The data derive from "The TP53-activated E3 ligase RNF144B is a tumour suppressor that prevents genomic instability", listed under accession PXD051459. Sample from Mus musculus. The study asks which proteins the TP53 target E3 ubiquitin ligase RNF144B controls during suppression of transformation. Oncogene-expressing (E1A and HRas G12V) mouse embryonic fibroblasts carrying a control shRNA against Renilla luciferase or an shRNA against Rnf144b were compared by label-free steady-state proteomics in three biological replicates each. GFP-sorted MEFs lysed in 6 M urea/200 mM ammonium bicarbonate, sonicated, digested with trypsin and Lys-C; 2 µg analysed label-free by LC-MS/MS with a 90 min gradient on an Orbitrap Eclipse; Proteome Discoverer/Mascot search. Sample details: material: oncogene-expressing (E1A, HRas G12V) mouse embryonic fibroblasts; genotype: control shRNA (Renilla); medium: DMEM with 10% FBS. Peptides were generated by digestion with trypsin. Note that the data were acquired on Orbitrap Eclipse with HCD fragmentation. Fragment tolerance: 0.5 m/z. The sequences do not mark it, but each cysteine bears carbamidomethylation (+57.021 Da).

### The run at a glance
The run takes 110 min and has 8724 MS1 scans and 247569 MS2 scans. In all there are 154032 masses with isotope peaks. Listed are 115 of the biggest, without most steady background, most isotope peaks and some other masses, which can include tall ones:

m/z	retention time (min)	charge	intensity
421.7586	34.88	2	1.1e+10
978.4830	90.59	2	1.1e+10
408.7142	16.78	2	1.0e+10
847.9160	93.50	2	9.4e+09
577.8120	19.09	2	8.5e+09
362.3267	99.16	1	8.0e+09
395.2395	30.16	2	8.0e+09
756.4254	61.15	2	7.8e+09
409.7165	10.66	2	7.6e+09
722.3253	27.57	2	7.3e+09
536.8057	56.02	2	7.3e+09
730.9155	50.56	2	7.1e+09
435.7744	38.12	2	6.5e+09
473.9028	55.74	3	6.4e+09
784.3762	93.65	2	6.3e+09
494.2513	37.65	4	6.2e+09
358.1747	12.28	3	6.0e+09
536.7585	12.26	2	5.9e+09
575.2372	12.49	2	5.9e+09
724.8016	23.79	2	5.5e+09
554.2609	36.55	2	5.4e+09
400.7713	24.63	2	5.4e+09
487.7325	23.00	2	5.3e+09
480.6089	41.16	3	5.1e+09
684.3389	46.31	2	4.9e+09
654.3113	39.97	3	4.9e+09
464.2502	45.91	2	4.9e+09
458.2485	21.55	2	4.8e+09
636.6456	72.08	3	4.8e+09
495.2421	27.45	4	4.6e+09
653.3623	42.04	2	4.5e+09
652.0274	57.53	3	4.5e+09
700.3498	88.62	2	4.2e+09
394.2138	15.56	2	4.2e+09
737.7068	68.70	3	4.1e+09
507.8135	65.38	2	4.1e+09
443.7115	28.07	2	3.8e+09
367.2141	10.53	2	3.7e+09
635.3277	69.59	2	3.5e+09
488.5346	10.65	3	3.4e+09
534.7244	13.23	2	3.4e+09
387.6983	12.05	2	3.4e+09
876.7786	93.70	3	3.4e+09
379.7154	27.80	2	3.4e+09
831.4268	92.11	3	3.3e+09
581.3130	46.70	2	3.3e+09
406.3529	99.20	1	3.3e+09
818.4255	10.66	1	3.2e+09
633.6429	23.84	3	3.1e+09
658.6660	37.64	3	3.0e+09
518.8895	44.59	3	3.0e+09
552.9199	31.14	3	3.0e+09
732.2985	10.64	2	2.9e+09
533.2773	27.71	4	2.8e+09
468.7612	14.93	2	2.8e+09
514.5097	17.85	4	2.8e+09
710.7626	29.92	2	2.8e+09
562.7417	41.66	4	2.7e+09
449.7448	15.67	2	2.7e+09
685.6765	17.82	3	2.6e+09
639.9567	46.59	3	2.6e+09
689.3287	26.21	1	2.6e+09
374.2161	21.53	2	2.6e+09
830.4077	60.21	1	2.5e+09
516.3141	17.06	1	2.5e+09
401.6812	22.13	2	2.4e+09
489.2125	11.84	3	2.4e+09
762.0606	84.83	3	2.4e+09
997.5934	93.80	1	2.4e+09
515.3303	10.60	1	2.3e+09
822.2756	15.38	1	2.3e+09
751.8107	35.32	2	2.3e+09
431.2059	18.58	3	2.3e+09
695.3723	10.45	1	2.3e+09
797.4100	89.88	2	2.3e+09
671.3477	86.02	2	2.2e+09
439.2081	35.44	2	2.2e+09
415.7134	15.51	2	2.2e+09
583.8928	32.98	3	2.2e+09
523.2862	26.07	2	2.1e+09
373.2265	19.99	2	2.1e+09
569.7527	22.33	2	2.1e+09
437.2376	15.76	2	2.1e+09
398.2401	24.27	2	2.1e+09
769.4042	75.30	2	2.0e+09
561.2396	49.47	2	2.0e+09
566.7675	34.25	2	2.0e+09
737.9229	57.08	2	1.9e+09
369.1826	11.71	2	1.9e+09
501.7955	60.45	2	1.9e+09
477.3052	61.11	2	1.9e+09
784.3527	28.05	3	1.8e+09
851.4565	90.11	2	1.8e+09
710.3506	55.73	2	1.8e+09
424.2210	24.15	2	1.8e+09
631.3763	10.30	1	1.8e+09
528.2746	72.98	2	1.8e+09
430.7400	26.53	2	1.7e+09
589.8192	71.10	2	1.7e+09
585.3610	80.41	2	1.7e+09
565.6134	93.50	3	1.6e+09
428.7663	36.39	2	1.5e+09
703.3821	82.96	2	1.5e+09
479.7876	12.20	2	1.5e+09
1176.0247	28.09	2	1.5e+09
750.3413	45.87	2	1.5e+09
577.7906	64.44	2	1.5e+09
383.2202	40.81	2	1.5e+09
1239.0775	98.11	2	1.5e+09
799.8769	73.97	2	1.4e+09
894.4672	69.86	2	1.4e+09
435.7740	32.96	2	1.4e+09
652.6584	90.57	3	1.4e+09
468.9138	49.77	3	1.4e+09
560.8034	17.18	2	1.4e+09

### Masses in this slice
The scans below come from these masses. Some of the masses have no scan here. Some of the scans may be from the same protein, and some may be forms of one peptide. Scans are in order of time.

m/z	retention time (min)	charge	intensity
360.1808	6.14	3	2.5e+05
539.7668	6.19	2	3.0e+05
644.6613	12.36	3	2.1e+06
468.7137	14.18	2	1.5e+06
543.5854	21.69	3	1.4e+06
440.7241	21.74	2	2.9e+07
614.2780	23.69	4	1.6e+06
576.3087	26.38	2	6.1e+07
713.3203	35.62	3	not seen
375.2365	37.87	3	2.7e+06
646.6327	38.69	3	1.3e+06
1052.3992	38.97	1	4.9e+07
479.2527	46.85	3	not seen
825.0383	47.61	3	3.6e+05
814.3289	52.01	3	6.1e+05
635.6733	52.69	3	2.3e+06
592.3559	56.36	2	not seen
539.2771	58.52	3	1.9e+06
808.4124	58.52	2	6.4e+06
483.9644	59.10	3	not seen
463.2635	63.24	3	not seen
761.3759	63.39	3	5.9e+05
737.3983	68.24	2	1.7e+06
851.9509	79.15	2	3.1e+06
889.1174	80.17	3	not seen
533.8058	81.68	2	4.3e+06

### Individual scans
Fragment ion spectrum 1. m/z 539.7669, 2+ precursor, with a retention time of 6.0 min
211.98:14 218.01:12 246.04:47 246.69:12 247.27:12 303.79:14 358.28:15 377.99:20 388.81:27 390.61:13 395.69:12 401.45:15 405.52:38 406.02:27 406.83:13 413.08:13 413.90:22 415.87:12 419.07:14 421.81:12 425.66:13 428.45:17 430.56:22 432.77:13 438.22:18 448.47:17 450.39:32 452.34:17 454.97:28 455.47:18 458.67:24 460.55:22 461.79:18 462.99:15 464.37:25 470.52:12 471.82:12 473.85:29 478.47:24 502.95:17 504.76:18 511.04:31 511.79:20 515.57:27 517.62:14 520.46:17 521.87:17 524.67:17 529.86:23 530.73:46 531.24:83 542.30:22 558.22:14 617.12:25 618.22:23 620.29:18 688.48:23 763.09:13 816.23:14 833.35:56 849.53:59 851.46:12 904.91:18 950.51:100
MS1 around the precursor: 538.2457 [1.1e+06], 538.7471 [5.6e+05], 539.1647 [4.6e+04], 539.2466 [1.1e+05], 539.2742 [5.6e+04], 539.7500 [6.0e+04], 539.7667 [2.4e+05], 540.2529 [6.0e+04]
Fragment ions:
y2 +VK 246.04
y7 849.53
y8 +T 950.51
b7 833.35
y3-NH3 358.28
b5-NH3 558.22
prec-H2O²⁺ 531.24
Sequences that fit: {"KTDTEEEVK": "85%"}
Protein: Rab GTPase-binding effector protein 1 (Rabep1, O35551)

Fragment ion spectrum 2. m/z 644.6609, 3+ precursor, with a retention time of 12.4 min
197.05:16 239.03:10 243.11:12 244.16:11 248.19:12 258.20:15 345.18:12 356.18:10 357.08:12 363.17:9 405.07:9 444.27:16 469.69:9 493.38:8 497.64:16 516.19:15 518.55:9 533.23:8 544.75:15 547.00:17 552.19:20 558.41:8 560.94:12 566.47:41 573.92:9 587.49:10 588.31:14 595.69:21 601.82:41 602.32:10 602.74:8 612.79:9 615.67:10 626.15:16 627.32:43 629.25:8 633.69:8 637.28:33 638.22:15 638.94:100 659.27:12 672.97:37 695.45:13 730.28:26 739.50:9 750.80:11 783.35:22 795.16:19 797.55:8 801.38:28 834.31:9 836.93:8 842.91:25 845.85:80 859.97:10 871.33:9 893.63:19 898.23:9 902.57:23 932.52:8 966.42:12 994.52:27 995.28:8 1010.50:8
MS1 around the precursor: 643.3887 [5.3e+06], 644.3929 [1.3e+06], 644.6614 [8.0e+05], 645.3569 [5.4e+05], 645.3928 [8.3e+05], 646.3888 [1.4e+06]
Fragment ions:
y2 +TK 248.19
y5 +PEN 588.31
y6 +A 659.27
y7 +A 730.28
y8 +A 801.38
y9²⁺ +H 469.69
y16²⁺ 859.97
b7 795.16
b9 +QA 994.52
b9²⁺ 497.64
b10²⁺ +H 566.47
b11²⁺ +A 601.82
b12²⁺ +A 637.28
b13²⁺ +A 672.97
b16²⁺ +PEN 842.91
b17²⁺ +T 893.63
y8-H2O 783.35
b2-NH3 197.05
b12-NH3²⁺ 629.25
prec-H2O³⁺ 638.94
Sequences that fit: {"GRPQQEVQAHAAAPENTK": "99%"}
Protein: DLG associated protein 5 (Dlgap5, A0A0R4J0G7)

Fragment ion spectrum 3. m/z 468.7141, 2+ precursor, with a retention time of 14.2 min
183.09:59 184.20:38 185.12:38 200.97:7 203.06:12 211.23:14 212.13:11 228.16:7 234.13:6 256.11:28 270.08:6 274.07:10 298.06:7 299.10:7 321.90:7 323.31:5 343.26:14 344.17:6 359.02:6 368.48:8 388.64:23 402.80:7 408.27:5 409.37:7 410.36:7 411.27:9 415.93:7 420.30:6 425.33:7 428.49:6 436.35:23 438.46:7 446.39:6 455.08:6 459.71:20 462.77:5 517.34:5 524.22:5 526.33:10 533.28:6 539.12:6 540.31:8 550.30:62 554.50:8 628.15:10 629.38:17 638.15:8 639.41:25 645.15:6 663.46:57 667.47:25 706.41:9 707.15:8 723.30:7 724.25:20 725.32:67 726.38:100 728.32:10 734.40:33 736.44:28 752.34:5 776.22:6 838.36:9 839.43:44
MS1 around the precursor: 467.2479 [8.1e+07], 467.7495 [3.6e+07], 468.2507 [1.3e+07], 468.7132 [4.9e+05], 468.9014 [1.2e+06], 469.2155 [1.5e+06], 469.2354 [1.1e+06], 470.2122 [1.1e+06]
Fragment ions:
y3 +CTR 436.35
y4 +N 550.30
y5 +L 663.46
y6 +A 734.40
y7²⁺ +S 411.27
b2 +DS 203.06
b3 +A 274.07
y4-NH3 533.28
b3-H2O 256.11
prec-H2O²⁺ 459.71
Sequences that fit: {"DSALNCTR": "99%"}
Protein: Zinc finger CCHC-type and RNA-binding motif-containing protein 1 (Zcrb1, Q9CZ96)

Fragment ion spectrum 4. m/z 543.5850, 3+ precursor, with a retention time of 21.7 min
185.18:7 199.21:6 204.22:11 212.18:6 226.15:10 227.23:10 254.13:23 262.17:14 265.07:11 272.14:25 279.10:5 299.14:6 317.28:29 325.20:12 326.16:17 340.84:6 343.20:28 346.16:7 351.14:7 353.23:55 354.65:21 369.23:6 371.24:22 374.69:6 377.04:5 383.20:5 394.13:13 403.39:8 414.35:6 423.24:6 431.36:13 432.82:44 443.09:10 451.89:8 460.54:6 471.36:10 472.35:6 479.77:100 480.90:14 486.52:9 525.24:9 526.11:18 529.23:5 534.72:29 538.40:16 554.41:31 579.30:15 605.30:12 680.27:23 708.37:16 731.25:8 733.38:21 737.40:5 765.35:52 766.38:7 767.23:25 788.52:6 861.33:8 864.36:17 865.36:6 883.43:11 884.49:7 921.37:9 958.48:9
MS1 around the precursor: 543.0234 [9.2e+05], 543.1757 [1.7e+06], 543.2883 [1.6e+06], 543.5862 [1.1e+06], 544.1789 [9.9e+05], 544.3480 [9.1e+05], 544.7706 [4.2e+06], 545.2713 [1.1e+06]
Fragment ions:
y2 +SR 262.17
y5 +SDD 579.30
y6 +T 680.27
y6²⁺ 340.84
y7 +S 767.23
y8 +P 864.36
y8²⁺ 432.82
y9 +G 921.37
y11²⁺ +PG 538.40
b2 +WR 343.20
b4 +PN 554.41
b6 +PG 708.37
b6²⁺ 354.65
b7 +G 765.35
b7²⁺ 383.20
b10²⁺ +PST 526.11
y11-H2O²⁺ 529.23
b2-H2O 325.20
b2-NH3 or b5²⁺ 326.16
b7 13C 766.38
y8 13C 865.36
Sequences that fit: {"WRPNPGGPSTSDDSR": "99%"}
Protein: Zinc finger CCHC-type and RNA-binding motif-containing protein 1 (Zcrb1, Q9CZ96)

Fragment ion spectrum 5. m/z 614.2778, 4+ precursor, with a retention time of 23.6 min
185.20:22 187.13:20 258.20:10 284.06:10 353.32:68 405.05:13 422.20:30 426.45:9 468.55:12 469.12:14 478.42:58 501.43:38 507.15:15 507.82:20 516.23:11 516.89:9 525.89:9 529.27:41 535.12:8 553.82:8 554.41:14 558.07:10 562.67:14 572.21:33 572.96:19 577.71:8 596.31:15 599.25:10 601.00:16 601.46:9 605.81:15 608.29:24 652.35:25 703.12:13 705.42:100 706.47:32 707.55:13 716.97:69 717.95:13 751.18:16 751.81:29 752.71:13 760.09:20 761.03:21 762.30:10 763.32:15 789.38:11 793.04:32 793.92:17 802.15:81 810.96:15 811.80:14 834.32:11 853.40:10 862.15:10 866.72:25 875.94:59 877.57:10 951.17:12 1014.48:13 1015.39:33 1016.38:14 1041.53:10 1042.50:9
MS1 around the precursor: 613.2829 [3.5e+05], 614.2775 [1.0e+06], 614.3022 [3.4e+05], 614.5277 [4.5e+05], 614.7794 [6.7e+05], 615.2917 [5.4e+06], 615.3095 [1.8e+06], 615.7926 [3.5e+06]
Fragment ions:
y3 +FQK 422.20
y4 +W 608.29
y5 +P 705.42
y5²⁺ 353.32
y6 +E 834.32
y12²⁺ 789.38
b9 1014.48
b9²⁺ 507.82
b10²⁺ +E 572.21
b11²⁺ +C 652.35
b12²⁺ +E 716.97
b12³⁺ 478.42
b14²⁺ +ST 810.96
b8 or y14-H2O²⁺ 877.57
y5 13C 706.47
Sequences that fit: {"AERPQTGHHECESTEPWFQK": "99%"}
Protein: Protein Shroom2 (Shroom2, A2ALU4)

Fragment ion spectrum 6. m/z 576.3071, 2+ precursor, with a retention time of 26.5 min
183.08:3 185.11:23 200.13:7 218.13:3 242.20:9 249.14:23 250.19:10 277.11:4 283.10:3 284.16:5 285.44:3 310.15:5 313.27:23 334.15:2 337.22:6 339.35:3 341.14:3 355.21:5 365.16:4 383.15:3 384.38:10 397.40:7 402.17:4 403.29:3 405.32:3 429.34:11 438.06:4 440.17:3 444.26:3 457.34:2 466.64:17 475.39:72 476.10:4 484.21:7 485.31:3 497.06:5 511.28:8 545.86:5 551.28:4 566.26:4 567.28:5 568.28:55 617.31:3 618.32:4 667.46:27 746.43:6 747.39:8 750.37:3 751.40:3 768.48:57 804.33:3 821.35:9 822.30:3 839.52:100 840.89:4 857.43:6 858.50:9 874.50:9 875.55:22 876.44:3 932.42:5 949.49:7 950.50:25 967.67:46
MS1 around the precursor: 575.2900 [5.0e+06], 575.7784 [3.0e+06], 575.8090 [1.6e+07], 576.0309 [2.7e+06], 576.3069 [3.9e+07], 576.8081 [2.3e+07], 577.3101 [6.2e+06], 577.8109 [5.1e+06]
Fragment ions:
y2 +YK 310.15
y3 +S 397.40
y4 +N 511.28
y5 +G 568.28
y6 +V 667.46
y7 +T 768.48
y8 +A 839.52
y9 +Q 967.67
b2 +AL 185.11
b3 +Q 313.27
b4 +A 384.38
y5-NH3 551.28
y7-H2O 750.37
y7-NH3 751.40
y8-H2O 821.35
y9-H2O 949.49
y9-NH3 950.50
y9-H2O²⁺ 475.39
y8-H2O 13C 822.30
Sequences that fit: {"ALQATVGNSYK": "99%"}
Protein: Lysosome-associated membrane glycoprotein 1 (Lamp1, P11438)

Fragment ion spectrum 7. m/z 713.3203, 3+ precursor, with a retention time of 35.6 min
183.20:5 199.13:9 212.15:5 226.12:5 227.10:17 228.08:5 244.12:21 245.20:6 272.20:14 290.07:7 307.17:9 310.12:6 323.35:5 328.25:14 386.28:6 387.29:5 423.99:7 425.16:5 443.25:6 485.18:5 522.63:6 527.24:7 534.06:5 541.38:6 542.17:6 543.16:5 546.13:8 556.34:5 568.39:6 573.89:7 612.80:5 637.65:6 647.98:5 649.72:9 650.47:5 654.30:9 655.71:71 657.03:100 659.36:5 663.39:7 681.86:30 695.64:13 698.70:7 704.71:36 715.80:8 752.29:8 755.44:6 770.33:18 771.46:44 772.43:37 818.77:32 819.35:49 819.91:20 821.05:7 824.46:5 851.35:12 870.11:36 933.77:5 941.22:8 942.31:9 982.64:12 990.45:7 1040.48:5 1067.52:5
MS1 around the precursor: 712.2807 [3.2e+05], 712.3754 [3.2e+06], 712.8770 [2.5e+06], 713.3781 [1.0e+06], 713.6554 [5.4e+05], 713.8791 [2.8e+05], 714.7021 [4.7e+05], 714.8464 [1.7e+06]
Fragment ions:
y6 752.29
y7 +V 851.35
y13²⁺ 770.33
y14²⁺ +P 819.35
y17³⁺ +PET 655.71
b8 824.46
a3 244.12
y2 or b3 272.20
y17²⁺ or b18²⁺ 982.64
Sequences that fit: {"SSPETPPQDSTCVDDIHPR": "90%"}
Protein: Phosphatidylinositide phosphatase SAC2 (Inpp5f, Q8CDA1)

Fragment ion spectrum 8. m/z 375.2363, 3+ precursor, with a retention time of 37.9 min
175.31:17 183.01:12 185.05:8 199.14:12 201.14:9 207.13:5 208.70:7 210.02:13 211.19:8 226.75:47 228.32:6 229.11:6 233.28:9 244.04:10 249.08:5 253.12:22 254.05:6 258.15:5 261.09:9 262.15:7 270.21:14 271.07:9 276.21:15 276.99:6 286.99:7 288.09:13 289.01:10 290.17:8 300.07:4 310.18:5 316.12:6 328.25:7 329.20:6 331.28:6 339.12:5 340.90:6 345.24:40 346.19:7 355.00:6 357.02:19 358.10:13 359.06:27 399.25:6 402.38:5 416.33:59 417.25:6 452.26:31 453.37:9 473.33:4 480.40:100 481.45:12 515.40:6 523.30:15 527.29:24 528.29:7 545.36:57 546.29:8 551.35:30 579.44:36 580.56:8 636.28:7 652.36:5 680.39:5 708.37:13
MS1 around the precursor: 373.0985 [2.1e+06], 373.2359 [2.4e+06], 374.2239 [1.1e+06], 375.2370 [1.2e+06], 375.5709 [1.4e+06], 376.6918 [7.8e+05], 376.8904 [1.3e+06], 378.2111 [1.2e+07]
Fragment ions:
y3 +GLR 345.24
y4 +A 416.33
y5 +E 545.36
b2 +LR 270.21
b4 +PL 480.40
b5 +V 579.44
b6 +E 708.37
y3-NH3 328.25
y4-NH3 399.25
y5-H2O 527.29
y4 13C 417.25
b4 13C 481.45
y5 13C 546.29
b5 13C 580.56
Sequences that fit: {"LRPLVEAGLR": "99%"}
Protein: Delta-aminolevulinic acid dehydratase (Alad, P10518)

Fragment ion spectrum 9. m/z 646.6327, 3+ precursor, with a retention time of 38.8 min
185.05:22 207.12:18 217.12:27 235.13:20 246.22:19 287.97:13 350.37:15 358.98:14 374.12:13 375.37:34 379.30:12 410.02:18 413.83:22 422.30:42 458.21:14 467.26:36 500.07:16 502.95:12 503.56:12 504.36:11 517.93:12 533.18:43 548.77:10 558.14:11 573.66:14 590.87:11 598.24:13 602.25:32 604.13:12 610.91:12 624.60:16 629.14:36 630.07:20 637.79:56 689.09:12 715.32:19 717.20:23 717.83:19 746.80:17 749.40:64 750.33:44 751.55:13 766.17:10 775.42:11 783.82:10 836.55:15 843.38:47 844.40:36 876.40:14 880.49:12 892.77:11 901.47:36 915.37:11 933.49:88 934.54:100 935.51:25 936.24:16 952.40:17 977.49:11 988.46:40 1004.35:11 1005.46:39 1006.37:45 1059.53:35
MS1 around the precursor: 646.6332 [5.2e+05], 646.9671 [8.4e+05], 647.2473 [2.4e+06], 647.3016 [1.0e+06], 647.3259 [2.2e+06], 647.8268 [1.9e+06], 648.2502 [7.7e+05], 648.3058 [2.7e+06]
Fragment ions:
y2 +VK 246.22
y7 749.40
y7²⁺ 375.37
y8 +S 836.55
y9 +P 933.49
y9²⁺ 467.26
y10 +A 1004.35
y10²⁺ 502.95
b4 533.18
b6 +PS 717.20
b8 +GC 934.54
b9 +A 1005.46
b8 13C 935.51
Sequences that fit: {"RFNDPSGCAPSPGAYDVK": "90%"}
Protein: Hyaluronan mediated motility receptor (Hmmr, Q00547)

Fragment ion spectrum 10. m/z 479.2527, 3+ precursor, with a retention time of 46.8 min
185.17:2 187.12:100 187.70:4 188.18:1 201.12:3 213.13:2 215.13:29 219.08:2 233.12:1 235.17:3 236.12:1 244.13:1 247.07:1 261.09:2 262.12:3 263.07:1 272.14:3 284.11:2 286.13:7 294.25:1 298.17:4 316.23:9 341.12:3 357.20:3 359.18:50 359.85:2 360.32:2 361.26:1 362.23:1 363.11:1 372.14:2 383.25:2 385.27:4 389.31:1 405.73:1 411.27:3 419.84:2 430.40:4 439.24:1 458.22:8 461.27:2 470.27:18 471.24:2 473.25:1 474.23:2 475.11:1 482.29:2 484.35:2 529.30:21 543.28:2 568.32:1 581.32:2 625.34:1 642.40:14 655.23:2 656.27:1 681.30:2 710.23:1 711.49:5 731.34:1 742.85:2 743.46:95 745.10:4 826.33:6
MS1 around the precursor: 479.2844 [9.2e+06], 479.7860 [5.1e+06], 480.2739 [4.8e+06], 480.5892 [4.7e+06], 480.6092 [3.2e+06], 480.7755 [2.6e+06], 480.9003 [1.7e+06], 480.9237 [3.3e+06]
Fragment ions:
y6 642.40
y2-NH3 215.13
y3-NH3 316.23
Sequences that fit: {"WNELGGHVIPTGR": "90%"}
Protein: Polyphosphoinositide phosphatase (Fig4, Q91WF7)

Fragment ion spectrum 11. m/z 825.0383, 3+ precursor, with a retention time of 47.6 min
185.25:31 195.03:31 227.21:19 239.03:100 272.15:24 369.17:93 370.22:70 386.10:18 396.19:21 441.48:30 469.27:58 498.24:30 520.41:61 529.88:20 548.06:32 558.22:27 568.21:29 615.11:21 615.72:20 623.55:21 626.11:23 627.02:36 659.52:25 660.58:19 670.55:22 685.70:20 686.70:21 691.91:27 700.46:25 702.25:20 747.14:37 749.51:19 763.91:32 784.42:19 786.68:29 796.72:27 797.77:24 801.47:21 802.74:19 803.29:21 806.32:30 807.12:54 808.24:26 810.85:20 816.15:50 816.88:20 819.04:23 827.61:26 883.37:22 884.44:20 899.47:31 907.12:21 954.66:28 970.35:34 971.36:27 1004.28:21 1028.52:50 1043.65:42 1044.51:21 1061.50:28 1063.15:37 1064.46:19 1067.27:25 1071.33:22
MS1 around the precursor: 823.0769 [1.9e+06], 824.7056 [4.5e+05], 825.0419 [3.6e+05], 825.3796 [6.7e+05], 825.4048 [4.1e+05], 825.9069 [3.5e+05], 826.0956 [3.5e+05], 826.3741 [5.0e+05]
Fragment ions:
y2 +PR 272.15
y3 +P 369.17
y3²⁺ 185.25
y4 +E 498.24
y8 883.37
y9 +C 1043.65
y15²⁺ 816.15
b5 615.11
b9 970.35
y5 or b12-H2O²⁺ 626.11
prec-H2O³⁺ 819.04
b9 13C 971.36
y9 13C 1044.51
Sequences that fit: {"EGYHQLNAGIEGCCSGIQEPPR at M+1": "90%"}
Protein: Protein Shroom2 (Shroom2, A2ALU4)

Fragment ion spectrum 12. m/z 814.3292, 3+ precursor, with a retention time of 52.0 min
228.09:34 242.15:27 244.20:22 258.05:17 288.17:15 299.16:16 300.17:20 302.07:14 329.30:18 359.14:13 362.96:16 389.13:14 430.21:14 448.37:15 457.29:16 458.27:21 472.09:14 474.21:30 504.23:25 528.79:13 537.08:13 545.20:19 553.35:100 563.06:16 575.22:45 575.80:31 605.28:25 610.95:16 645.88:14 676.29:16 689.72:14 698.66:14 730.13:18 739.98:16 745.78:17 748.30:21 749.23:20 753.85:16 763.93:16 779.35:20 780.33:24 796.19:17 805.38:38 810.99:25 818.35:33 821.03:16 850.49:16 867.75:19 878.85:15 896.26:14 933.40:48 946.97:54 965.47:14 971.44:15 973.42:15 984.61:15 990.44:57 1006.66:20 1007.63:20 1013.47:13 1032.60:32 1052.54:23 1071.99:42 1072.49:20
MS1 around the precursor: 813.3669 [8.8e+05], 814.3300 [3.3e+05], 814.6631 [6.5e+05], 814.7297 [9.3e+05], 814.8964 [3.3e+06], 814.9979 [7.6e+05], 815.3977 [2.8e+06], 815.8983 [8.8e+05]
Fragment ions:
y4 474.21
y5 +M 605.28
y6 +A 676.29
y8 +SS 850.49
y9 +D 965.47
y10 +S 1052.54
y11²⁺ +P 575.22
y12²⁺ +A 610.95
b3 +DDG 288.17
b7 748.30
b19²⁺ 984.61
y4-NH3 457.29
Sequences that fit: {"DDGEDSEMQVDAPSDSSAMAQQK": "99%"}
Protein: Cleavage and polyadenylation specificity factor subunit 2 (Cpsf2, O35218)

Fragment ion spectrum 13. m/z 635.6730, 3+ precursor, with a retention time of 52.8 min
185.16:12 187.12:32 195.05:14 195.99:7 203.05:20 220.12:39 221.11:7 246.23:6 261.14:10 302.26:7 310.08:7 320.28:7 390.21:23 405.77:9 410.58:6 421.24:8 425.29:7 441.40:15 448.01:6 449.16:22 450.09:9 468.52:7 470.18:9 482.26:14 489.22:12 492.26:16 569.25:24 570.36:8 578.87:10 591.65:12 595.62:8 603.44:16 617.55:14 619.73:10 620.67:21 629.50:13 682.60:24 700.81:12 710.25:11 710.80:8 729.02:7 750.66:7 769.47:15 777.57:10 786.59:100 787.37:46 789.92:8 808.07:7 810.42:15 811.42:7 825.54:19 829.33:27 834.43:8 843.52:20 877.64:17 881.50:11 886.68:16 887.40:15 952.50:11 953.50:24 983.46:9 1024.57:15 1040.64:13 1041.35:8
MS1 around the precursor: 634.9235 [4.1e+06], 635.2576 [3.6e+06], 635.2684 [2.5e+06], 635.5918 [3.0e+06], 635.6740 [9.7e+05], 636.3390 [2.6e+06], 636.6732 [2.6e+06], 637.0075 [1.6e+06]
Fragment ions:
y3 +HLR 425.29
y4 +G 482.26
y7 +DDL 825.54
y8 +Q 953.50
y9 +A 1024.57
b4 470.18
b5 +V 569.25
b6 +L 682.60
b7 +Q 810.42
b7²⁺ 405.77
b8 +A 881.50
b8²⁺ 441.40
b9 +A 952.50
b5 13C 570.36
b7 13C 811.42
Sequences that fit: {"RQNAVLQAAQDDLGHLR": "99%"}
Protein: Rab GTPase-binding effector protein 1 (Rabep1, O35551)

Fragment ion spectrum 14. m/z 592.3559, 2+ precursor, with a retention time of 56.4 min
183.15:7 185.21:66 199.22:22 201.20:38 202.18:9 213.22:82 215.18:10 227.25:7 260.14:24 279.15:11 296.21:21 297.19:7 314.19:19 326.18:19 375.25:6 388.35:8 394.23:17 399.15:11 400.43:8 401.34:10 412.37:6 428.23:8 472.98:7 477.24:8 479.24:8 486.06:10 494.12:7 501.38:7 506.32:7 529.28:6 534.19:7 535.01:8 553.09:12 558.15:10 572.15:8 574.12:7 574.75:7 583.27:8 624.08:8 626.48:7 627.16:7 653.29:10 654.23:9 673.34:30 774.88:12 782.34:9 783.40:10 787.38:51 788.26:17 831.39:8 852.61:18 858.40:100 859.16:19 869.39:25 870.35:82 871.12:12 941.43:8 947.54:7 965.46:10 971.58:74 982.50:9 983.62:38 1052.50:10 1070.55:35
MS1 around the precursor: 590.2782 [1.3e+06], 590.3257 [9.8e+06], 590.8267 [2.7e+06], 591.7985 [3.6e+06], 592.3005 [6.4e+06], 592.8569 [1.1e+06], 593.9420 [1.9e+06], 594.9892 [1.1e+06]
Fragment ions:
y2 +LK 260.14
y3 +Q 388.35
y4 +L 501.38
y5 +G 558.15
y7 +PK 783.40
y9 +EA 983.62
y10 +S 1070.55
b2 +LS 201.20
b4 +EA 401.34
b6 +PK 626.48
y10-H2O 1052.50
b2-H2O 183.15
prec-H2O²⁺ 583.27
Sequences that fit: {"LSEAPKGLQLK": "99%"}
Protein: Centrosomal protein of 164 kDa (Cep164, A0A1L1SSA4)

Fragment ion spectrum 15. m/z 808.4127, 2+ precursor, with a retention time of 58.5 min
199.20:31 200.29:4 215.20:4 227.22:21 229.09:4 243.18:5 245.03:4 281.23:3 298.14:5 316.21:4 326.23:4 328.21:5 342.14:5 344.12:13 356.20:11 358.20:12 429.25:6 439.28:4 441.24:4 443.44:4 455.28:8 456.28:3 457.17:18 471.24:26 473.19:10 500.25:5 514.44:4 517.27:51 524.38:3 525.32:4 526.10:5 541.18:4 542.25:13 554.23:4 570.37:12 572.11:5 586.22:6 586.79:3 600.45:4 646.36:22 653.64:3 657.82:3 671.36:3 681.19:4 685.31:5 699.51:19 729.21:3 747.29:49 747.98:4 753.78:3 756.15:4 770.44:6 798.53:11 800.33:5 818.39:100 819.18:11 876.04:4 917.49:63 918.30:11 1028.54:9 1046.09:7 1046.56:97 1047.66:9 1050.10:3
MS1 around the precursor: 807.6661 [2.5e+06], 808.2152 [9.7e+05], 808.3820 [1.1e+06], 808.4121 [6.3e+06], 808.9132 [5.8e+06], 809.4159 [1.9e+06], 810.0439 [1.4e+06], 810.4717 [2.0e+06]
Fragment ions:
y5 517.27
y6 +E 646.36
y7 +T 747.29
y8 +A 818.39
y9 +V 917.49
y10 +E 1046.56
b2 +LL 227.22
b3 +E 356.20
b4 +D 471.24
b5 +V 570.37
b6 +E 699.51
b7 +V 798.53
y5-NH3 500.25
y10-H2O 1028.54
a2 199.20
a3 328.21
a5 542.25
a6 671.36
a7 770.44
y9 13C 918.30
y10 13C 1047.66
Sequences that fit: {"LLEDVEVATEPTGSR": "99%"}
Protein: Immunoglobulin-binding protein 1 (Igbp1, Q61249)

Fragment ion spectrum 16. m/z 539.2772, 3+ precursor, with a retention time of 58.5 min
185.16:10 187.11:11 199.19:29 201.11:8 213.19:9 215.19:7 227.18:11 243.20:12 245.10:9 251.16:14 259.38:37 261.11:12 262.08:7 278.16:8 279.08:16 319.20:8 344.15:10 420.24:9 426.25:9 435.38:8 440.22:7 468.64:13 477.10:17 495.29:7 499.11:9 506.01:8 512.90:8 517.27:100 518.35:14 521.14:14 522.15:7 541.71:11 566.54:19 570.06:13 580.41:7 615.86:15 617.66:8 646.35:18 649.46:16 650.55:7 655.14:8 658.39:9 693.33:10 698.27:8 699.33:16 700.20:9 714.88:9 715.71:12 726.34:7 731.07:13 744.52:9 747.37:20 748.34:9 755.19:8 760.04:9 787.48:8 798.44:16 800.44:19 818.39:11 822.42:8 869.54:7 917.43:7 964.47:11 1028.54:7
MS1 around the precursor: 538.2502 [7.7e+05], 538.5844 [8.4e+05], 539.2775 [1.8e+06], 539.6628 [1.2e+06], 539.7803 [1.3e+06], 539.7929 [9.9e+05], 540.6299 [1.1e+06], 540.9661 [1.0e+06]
The same neutral mass as scan 15, in a different charge state and at about the same time. Recurring here: that scan's b2, b6, b7, y5, y6, y7, y8 and y9.
Fragment ions:
y3 +GSR 319.20
y4 +T 420.24
y5 +P 517.27
y5²⁺ 259.38
y6 +E 646.35
y7 +T 747.37
y8 +A 818.39
y9 +V 917.43
b2 +LL 227.18
b6 699.33
b7 +V 798.44
b8 +A 869.54
b8²⁺ 435.38
b12²⁺ 649.46
y2-NH3 245.10
y10-H2O 1028.54
b8-H2O²⁺ 426.25
a2 199.19
y5 13C 518.35
b6 13C 700.20
y7 13C 748.34
Sequences that fit: {"LLEDVEVATEPTGSR": "99%"}
Protein: Immunoglobulin-binding protein 1 (Igbp1, Q61249)

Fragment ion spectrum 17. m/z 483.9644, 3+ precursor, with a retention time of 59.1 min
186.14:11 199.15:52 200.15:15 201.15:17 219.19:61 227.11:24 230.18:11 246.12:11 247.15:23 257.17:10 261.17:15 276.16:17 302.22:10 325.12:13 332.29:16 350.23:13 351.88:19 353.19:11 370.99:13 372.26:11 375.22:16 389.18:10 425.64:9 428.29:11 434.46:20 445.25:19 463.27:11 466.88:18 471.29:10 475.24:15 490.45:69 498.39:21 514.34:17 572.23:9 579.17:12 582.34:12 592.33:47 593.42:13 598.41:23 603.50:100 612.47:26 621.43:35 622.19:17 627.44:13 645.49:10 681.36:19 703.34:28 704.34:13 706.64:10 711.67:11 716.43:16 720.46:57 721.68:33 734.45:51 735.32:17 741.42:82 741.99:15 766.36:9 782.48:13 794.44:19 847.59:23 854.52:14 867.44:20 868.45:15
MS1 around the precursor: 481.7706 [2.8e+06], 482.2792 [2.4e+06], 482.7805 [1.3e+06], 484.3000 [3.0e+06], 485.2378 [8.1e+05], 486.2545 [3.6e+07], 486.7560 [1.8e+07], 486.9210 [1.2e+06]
Fragment ions:
y2 +NK 261.17
y3 +Q 389.18
y4 +T 490.45
y5 +I 603.50
y6 +I 716.43
b3 +LVH 350.23
b4 +L 463.27
b6 +SA 621.43
b7 +L 734.45
b8 +I 847.59
y3-NH3 372.26
b3-H2O 332.29
b7 13C 735.32
Sequences that fit: {"LVHLSALIITQNK": "99%"}
Protein: CST complex subunit CTC1 (Ctc1, Q5SUQ9)

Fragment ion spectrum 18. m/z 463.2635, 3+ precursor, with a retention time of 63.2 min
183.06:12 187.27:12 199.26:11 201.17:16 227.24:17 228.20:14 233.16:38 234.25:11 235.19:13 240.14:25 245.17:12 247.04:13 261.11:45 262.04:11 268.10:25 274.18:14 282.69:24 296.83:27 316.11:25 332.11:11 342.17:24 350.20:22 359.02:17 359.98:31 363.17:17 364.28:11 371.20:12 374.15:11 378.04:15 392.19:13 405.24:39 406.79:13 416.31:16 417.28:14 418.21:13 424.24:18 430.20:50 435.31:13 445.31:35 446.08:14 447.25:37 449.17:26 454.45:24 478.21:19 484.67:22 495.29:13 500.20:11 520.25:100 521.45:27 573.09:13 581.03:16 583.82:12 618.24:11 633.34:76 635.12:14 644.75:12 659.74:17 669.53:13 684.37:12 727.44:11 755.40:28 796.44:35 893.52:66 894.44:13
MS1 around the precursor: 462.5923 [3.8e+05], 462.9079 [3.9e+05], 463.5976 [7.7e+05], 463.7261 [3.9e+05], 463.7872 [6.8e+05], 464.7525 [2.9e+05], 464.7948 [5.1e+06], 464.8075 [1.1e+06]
Fragment ions:
y2 +VR 274.18
y3 +M 405.24
y4 +D 520.25
y4²⁺ 261.11
y5 +L 633.34
y6 +Y 796.44
y7 +P 893.52
y7²⁺ 447.25
y10²⁺ +PGL 581.03
y11³⁺ +K 430.20
b5 495.29
b6²⁺ +P 296.83
b7 +Y 755.40
y7 13C 894.44
Sequences that fit: {"VKPGLPYLDMVR": "99%"}
Protein: Delta-aminolevulinic acid dehydratase (Alad, P10518)

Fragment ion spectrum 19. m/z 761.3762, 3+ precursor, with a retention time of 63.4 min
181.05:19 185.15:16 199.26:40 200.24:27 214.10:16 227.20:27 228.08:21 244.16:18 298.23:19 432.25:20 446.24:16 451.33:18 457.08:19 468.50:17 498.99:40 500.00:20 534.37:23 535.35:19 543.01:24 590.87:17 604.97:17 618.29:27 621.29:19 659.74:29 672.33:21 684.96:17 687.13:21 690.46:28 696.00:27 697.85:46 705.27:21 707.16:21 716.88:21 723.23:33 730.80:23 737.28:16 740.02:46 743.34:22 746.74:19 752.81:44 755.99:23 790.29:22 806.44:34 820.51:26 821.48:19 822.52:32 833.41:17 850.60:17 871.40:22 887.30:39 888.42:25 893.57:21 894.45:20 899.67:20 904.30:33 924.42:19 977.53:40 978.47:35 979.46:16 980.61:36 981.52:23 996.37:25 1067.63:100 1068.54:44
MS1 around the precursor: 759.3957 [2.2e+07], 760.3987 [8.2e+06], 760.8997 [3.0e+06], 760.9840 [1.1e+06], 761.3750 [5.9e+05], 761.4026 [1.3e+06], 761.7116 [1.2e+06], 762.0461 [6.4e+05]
Fragment ions:
y4 432.25
y6 +SV 618.29
y7 +S 705.27
y8 +T 806.44
y9 +S 893.57
y10 +S 980.61
y11 +S 1067.63
y11²⁺ 534.37
y12²⁺ +I 590.87
y15²⁺ +NPT 746.74
y16²⁺ +F 820.51
b2 +VN 214.10
b4 +NE 457.08
b7 +DAF 790.29
b8 +N 904.30
b8-NH3 887.30
b8-NH3 13C 888.42
y10 13C 981.52
Sequences that fit: {"VNNEDAFNPTISSSTSSVTIAK": "99%"}
Protein: Epidermal growth factor receptor substrate 15 (Eps15, P42567)

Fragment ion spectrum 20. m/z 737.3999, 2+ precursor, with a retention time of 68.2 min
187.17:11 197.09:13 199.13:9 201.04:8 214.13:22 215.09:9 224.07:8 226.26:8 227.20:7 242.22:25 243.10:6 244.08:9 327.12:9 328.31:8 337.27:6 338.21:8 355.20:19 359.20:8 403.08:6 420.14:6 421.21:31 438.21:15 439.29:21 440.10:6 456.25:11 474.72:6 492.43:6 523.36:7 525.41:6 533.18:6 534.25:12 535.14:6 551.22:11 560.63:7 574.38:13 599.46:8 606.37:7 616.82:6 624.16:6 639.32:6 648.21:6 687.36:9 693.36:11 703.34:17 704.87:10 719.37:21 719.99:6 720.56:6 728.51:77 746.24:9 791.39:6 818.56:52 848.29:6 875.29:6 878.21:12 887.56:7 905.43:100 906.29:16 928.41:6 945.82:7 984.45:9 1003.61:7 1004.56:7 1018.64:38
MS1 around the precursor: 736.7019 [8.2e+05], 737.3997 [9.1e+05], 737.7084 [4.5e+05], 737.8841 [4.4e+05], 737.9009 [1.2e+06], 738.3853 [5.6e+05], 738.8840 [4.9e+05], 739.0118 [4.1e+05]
Fragment ions:
y5 574.38
y6 +E 703.34
y7 +N[+0.9840] 818.56
y8 +S 905.43
y9 +L 1018.64
y11²⁺ +LT 616.82
b2 +QL 242.22
b3 +L 355.20
b4 +T 456.25
y8-H2O 887.56
b2-H2O 224.07
b3-H2O 337.27
b3-NH3 338.21
b4-H2O 438.21
b4-NH3 439.29
b6-NH3 639.32
a2 214.13
a3 327.12
prec-H2O²⁺ 728.51
b4-NH3 13C 440.10
y8 13C 906.29
Sequences that fit: {"QLLTLSN[+0.9840]ELSQAR": "99%"}
Protein: Ezrin (Ezr, P26040)

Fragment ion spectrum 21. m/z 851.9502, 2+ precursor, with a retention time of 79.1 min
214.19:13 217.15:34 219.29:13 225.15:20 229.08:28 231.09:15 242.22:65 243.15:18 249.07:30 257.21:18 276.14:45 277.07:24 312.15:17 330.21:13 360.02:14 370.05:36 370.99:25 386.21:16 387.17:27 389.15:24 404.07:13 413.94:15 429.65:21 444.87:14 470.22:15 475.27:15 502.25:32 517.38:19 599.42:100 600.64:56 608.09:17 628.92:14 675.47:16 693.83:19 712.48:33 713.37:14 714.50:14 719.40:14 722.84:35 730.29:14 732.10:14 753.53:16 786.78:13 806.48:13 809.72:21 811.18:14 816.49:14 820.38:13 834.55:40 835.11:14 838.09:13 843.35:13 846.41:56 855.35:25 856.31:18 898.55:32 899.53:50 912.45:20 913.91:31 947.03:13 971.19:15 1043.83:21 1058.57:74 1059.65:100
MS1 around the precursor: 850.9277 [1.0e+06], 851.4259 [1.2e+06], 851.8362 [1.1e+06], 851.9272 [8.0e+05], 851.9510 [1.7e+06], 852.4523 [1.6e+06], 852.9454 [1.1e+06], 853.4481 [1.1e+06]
Fragment ions:
y2 +TR 276.14
y3 +L 389.15
y4 +L 502.25
y5 +P 599.42
y6 +L 712.48
y8 +GE 898.55
y9 +C 1058.57
b2 +LQ 242.22
b4 +QF 517.38
b2-NH3 225.15
a2 214.19
y6 13C 713.37
Sequences that fit: {"LQQFQCGELPLLTR": "99%"}
Protein: CST complex subunit CTC1 (Ctc1, Q5SUQ9)

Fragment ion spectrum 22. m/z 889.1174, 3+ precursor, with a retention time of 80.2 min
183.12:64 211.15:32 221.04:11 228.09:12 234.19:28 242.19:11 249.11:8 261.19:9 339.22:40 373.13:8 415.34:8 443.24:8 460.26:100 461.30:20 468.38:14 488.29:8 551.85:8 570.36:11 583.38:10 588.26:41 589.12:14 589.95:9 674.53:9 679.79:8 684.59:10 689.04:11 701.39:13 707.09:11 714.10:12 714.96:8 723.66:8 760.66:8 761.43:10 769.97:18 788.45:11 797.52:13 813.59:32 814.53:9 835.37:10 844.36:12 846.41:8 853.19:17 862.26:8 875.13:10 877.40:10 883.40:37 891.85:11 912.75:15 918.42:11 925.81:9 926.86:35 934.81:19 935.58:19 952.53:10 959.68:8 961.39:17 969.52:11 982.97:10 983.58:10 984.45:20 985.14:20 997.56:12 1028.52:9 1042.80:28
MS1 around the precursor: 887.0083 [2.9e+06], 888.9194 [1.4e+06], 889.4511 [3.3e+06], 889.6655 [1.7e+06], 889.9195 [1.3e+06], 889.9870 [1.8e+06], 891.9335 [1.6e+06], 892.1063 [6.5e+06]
Fragment ions:
y2 +SK 234.19
y4 +PE 460.26
y5 +K 588.26
y6 +I 701.39
y7 +L 814.53
y17²⁺ 984.45
b2 +PL 211.15
b3 +Q 339.22
b4 +E 468.38
b5 +D 583.38
b9 997.56
b14²⁺ 788.45
b15²⁺ +E 853.19
b16²⁺ +F 926.86
b17²⁺ +L 982.97
y4-NH3 443.24
y5-H2O 570.36
a2 183.12
y7-NH3 or b7 797.52
prec-H2O³⁺ 883.40
y4 13C 461.30
y5 13C 589.12
Sequences that fit: {"PLQEDDVAEIQHAEEFLIKPESK": "99%"}
Protein: H/ACA ribonucleoprotein complex subunit DKC1 (Dkc1, Q9ESX5)

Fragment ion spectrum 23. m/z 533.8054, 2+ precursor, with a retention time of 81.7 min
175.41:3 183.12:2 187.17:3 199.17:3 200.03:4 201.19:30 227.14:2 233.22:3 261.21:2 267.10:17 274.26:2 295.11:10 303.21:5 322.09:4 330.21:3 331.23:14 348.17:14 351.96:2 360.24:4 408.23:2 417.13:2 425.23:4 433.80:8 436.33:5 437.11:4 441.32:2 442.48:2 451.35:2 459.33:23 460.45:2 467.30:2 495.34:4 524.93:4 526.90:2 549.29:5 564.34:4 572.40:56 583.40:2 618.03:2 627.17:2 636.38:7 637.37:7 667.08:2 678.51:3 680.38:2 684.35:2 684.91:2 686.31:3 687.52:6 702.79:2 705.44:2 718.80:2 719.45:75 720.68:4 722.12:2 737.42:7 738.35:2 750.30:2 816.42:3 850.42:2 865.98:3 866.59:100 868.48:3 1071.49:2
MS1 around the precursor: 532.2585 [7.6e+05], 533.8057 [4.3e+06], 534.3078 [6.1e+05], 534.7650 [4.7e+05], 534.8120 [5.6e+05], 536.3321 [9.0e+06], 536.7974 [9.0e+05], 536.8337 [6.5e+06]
Fragment ions:
y2 +VR 274.26
y3 +G 331.23
y4 +Q 459.33
y5 +L 572.40
y6 +F 719.45
y6²⁺ 360.24
y7 +F 866.59
y7²⁺ 433.80
b2 +SL 201.19
b3 +F 348.17
b4 +F 495.34
b2-H2O 183.12
b3-H2O 330.21
a4 467.30
prec-H2O²⁺ 524.93
y4 13C 460.45
Sequences that fit: {"SLFFLQGVR": "99%"}
Protein: Lysosome-associated membrane glycoprotein 1 (Lamp1, P11438)

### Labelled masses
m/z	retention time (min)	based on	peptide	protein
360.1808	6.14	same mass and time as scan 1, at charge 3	KTDTEEEVK	Rabep1
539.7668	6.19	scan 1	KTDTEEEVK	Rabep1
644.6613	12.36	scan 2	GRPQQEVQAHAAAPENTK	Dlgap5
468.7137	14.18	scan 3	DSALNCTR	Zcrb1
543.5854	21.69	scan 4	WRPNPGGPSTSDDSR	Zcrb1
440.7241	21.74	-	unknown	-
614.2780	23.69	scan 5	AERPQTGHHECESTEPWFQK	Shroom2
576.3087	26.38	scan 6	ALQATVGNSYK	Lamp1
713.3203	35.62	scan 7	SSPETPPQDSTCVDDIHPR	Inpp5f
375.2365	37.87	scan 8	LRPLVEAGLR	Alad
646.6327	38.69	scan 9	RFNDPSGCAPSPGAYDVK	Hmmr
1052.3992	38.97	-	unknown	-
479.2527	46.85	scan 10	WNELGGHVIPTGR	Fig4
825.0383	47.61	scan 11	EGYHQLNAGIEGCCSGIQEPPR at M+1	Shroom2
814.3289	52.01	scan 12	DDGEDSEMQVDAPSDSSAMAQQK	Cpsf2
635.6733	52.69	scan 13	RQNAVLQAAQDDLGHLR	Rabep1
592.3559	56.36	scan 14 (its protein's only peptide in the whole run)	LSEAPKGLQLK	Cep164 (rests on one peptide)
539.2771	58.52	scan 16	LLEDVEVATEPTGSR	Igbp1
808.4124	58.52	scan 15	LLEDVEVATEPTGSR	Igbp1
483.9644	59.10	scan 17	LVHLSALIITQNK	Ctc1
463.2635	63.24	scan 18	VKPGLPYLDMVR	Alad
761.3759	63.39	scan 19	VNNEDAFNPTISSSTSSVTIAK	Eps15
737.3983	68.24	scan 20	QLLTLSN[+0.9840]ELSQAR	Ezr
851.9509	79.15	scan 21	LQQFQCGELPLLTR	Ctc1
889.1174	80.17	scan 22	PLQEDDVAEIQHAEEFLIKPESK	Dkc1
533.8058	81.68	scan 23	SLFFLQGVR	Lamp1

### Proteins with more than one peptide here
- Scans 1 and 13: 2 peptides of Rab GTPase-binding effector protein 1 (Rabep1, O35551). These scans cover residues 59-75 and 337-345 of its 862 residues.
- Scans 3 and 4: 2 peptides of Zinc finger CCHC-type and RNA-binding motif-containing protein 1 (Zcrb1, Q9CZ96). These scans cover residues 62-69 and 185-199 of its 217 residues.
- Scans 5 and 11: 2 peptides of Protein Shroom2 (Shroom2, A2ALU4). These scans cover residues 554-575 and 860-879 of its 1481 residues.
- Scans 6 and 23: 2 peptides of Lysosome-associated membrane glycoprotein 1 (Lamp1, P11438). These scans cover residues 286-294 and 316-326 of its 406 residues.
- Scans 8 and 18: 2 peptides of Delta-aminolevulinic acid dehydratase (Alad, P10518). These scans cover residues 65-74 and 251-262 of its 330 residues.
- Scans 17 and 21: 2 peptides of CST complex subunit CTC1 (Ctc1, Q5SUQ9). These scans cover residues 230-242 and 1171-1184 of its 1212 residues.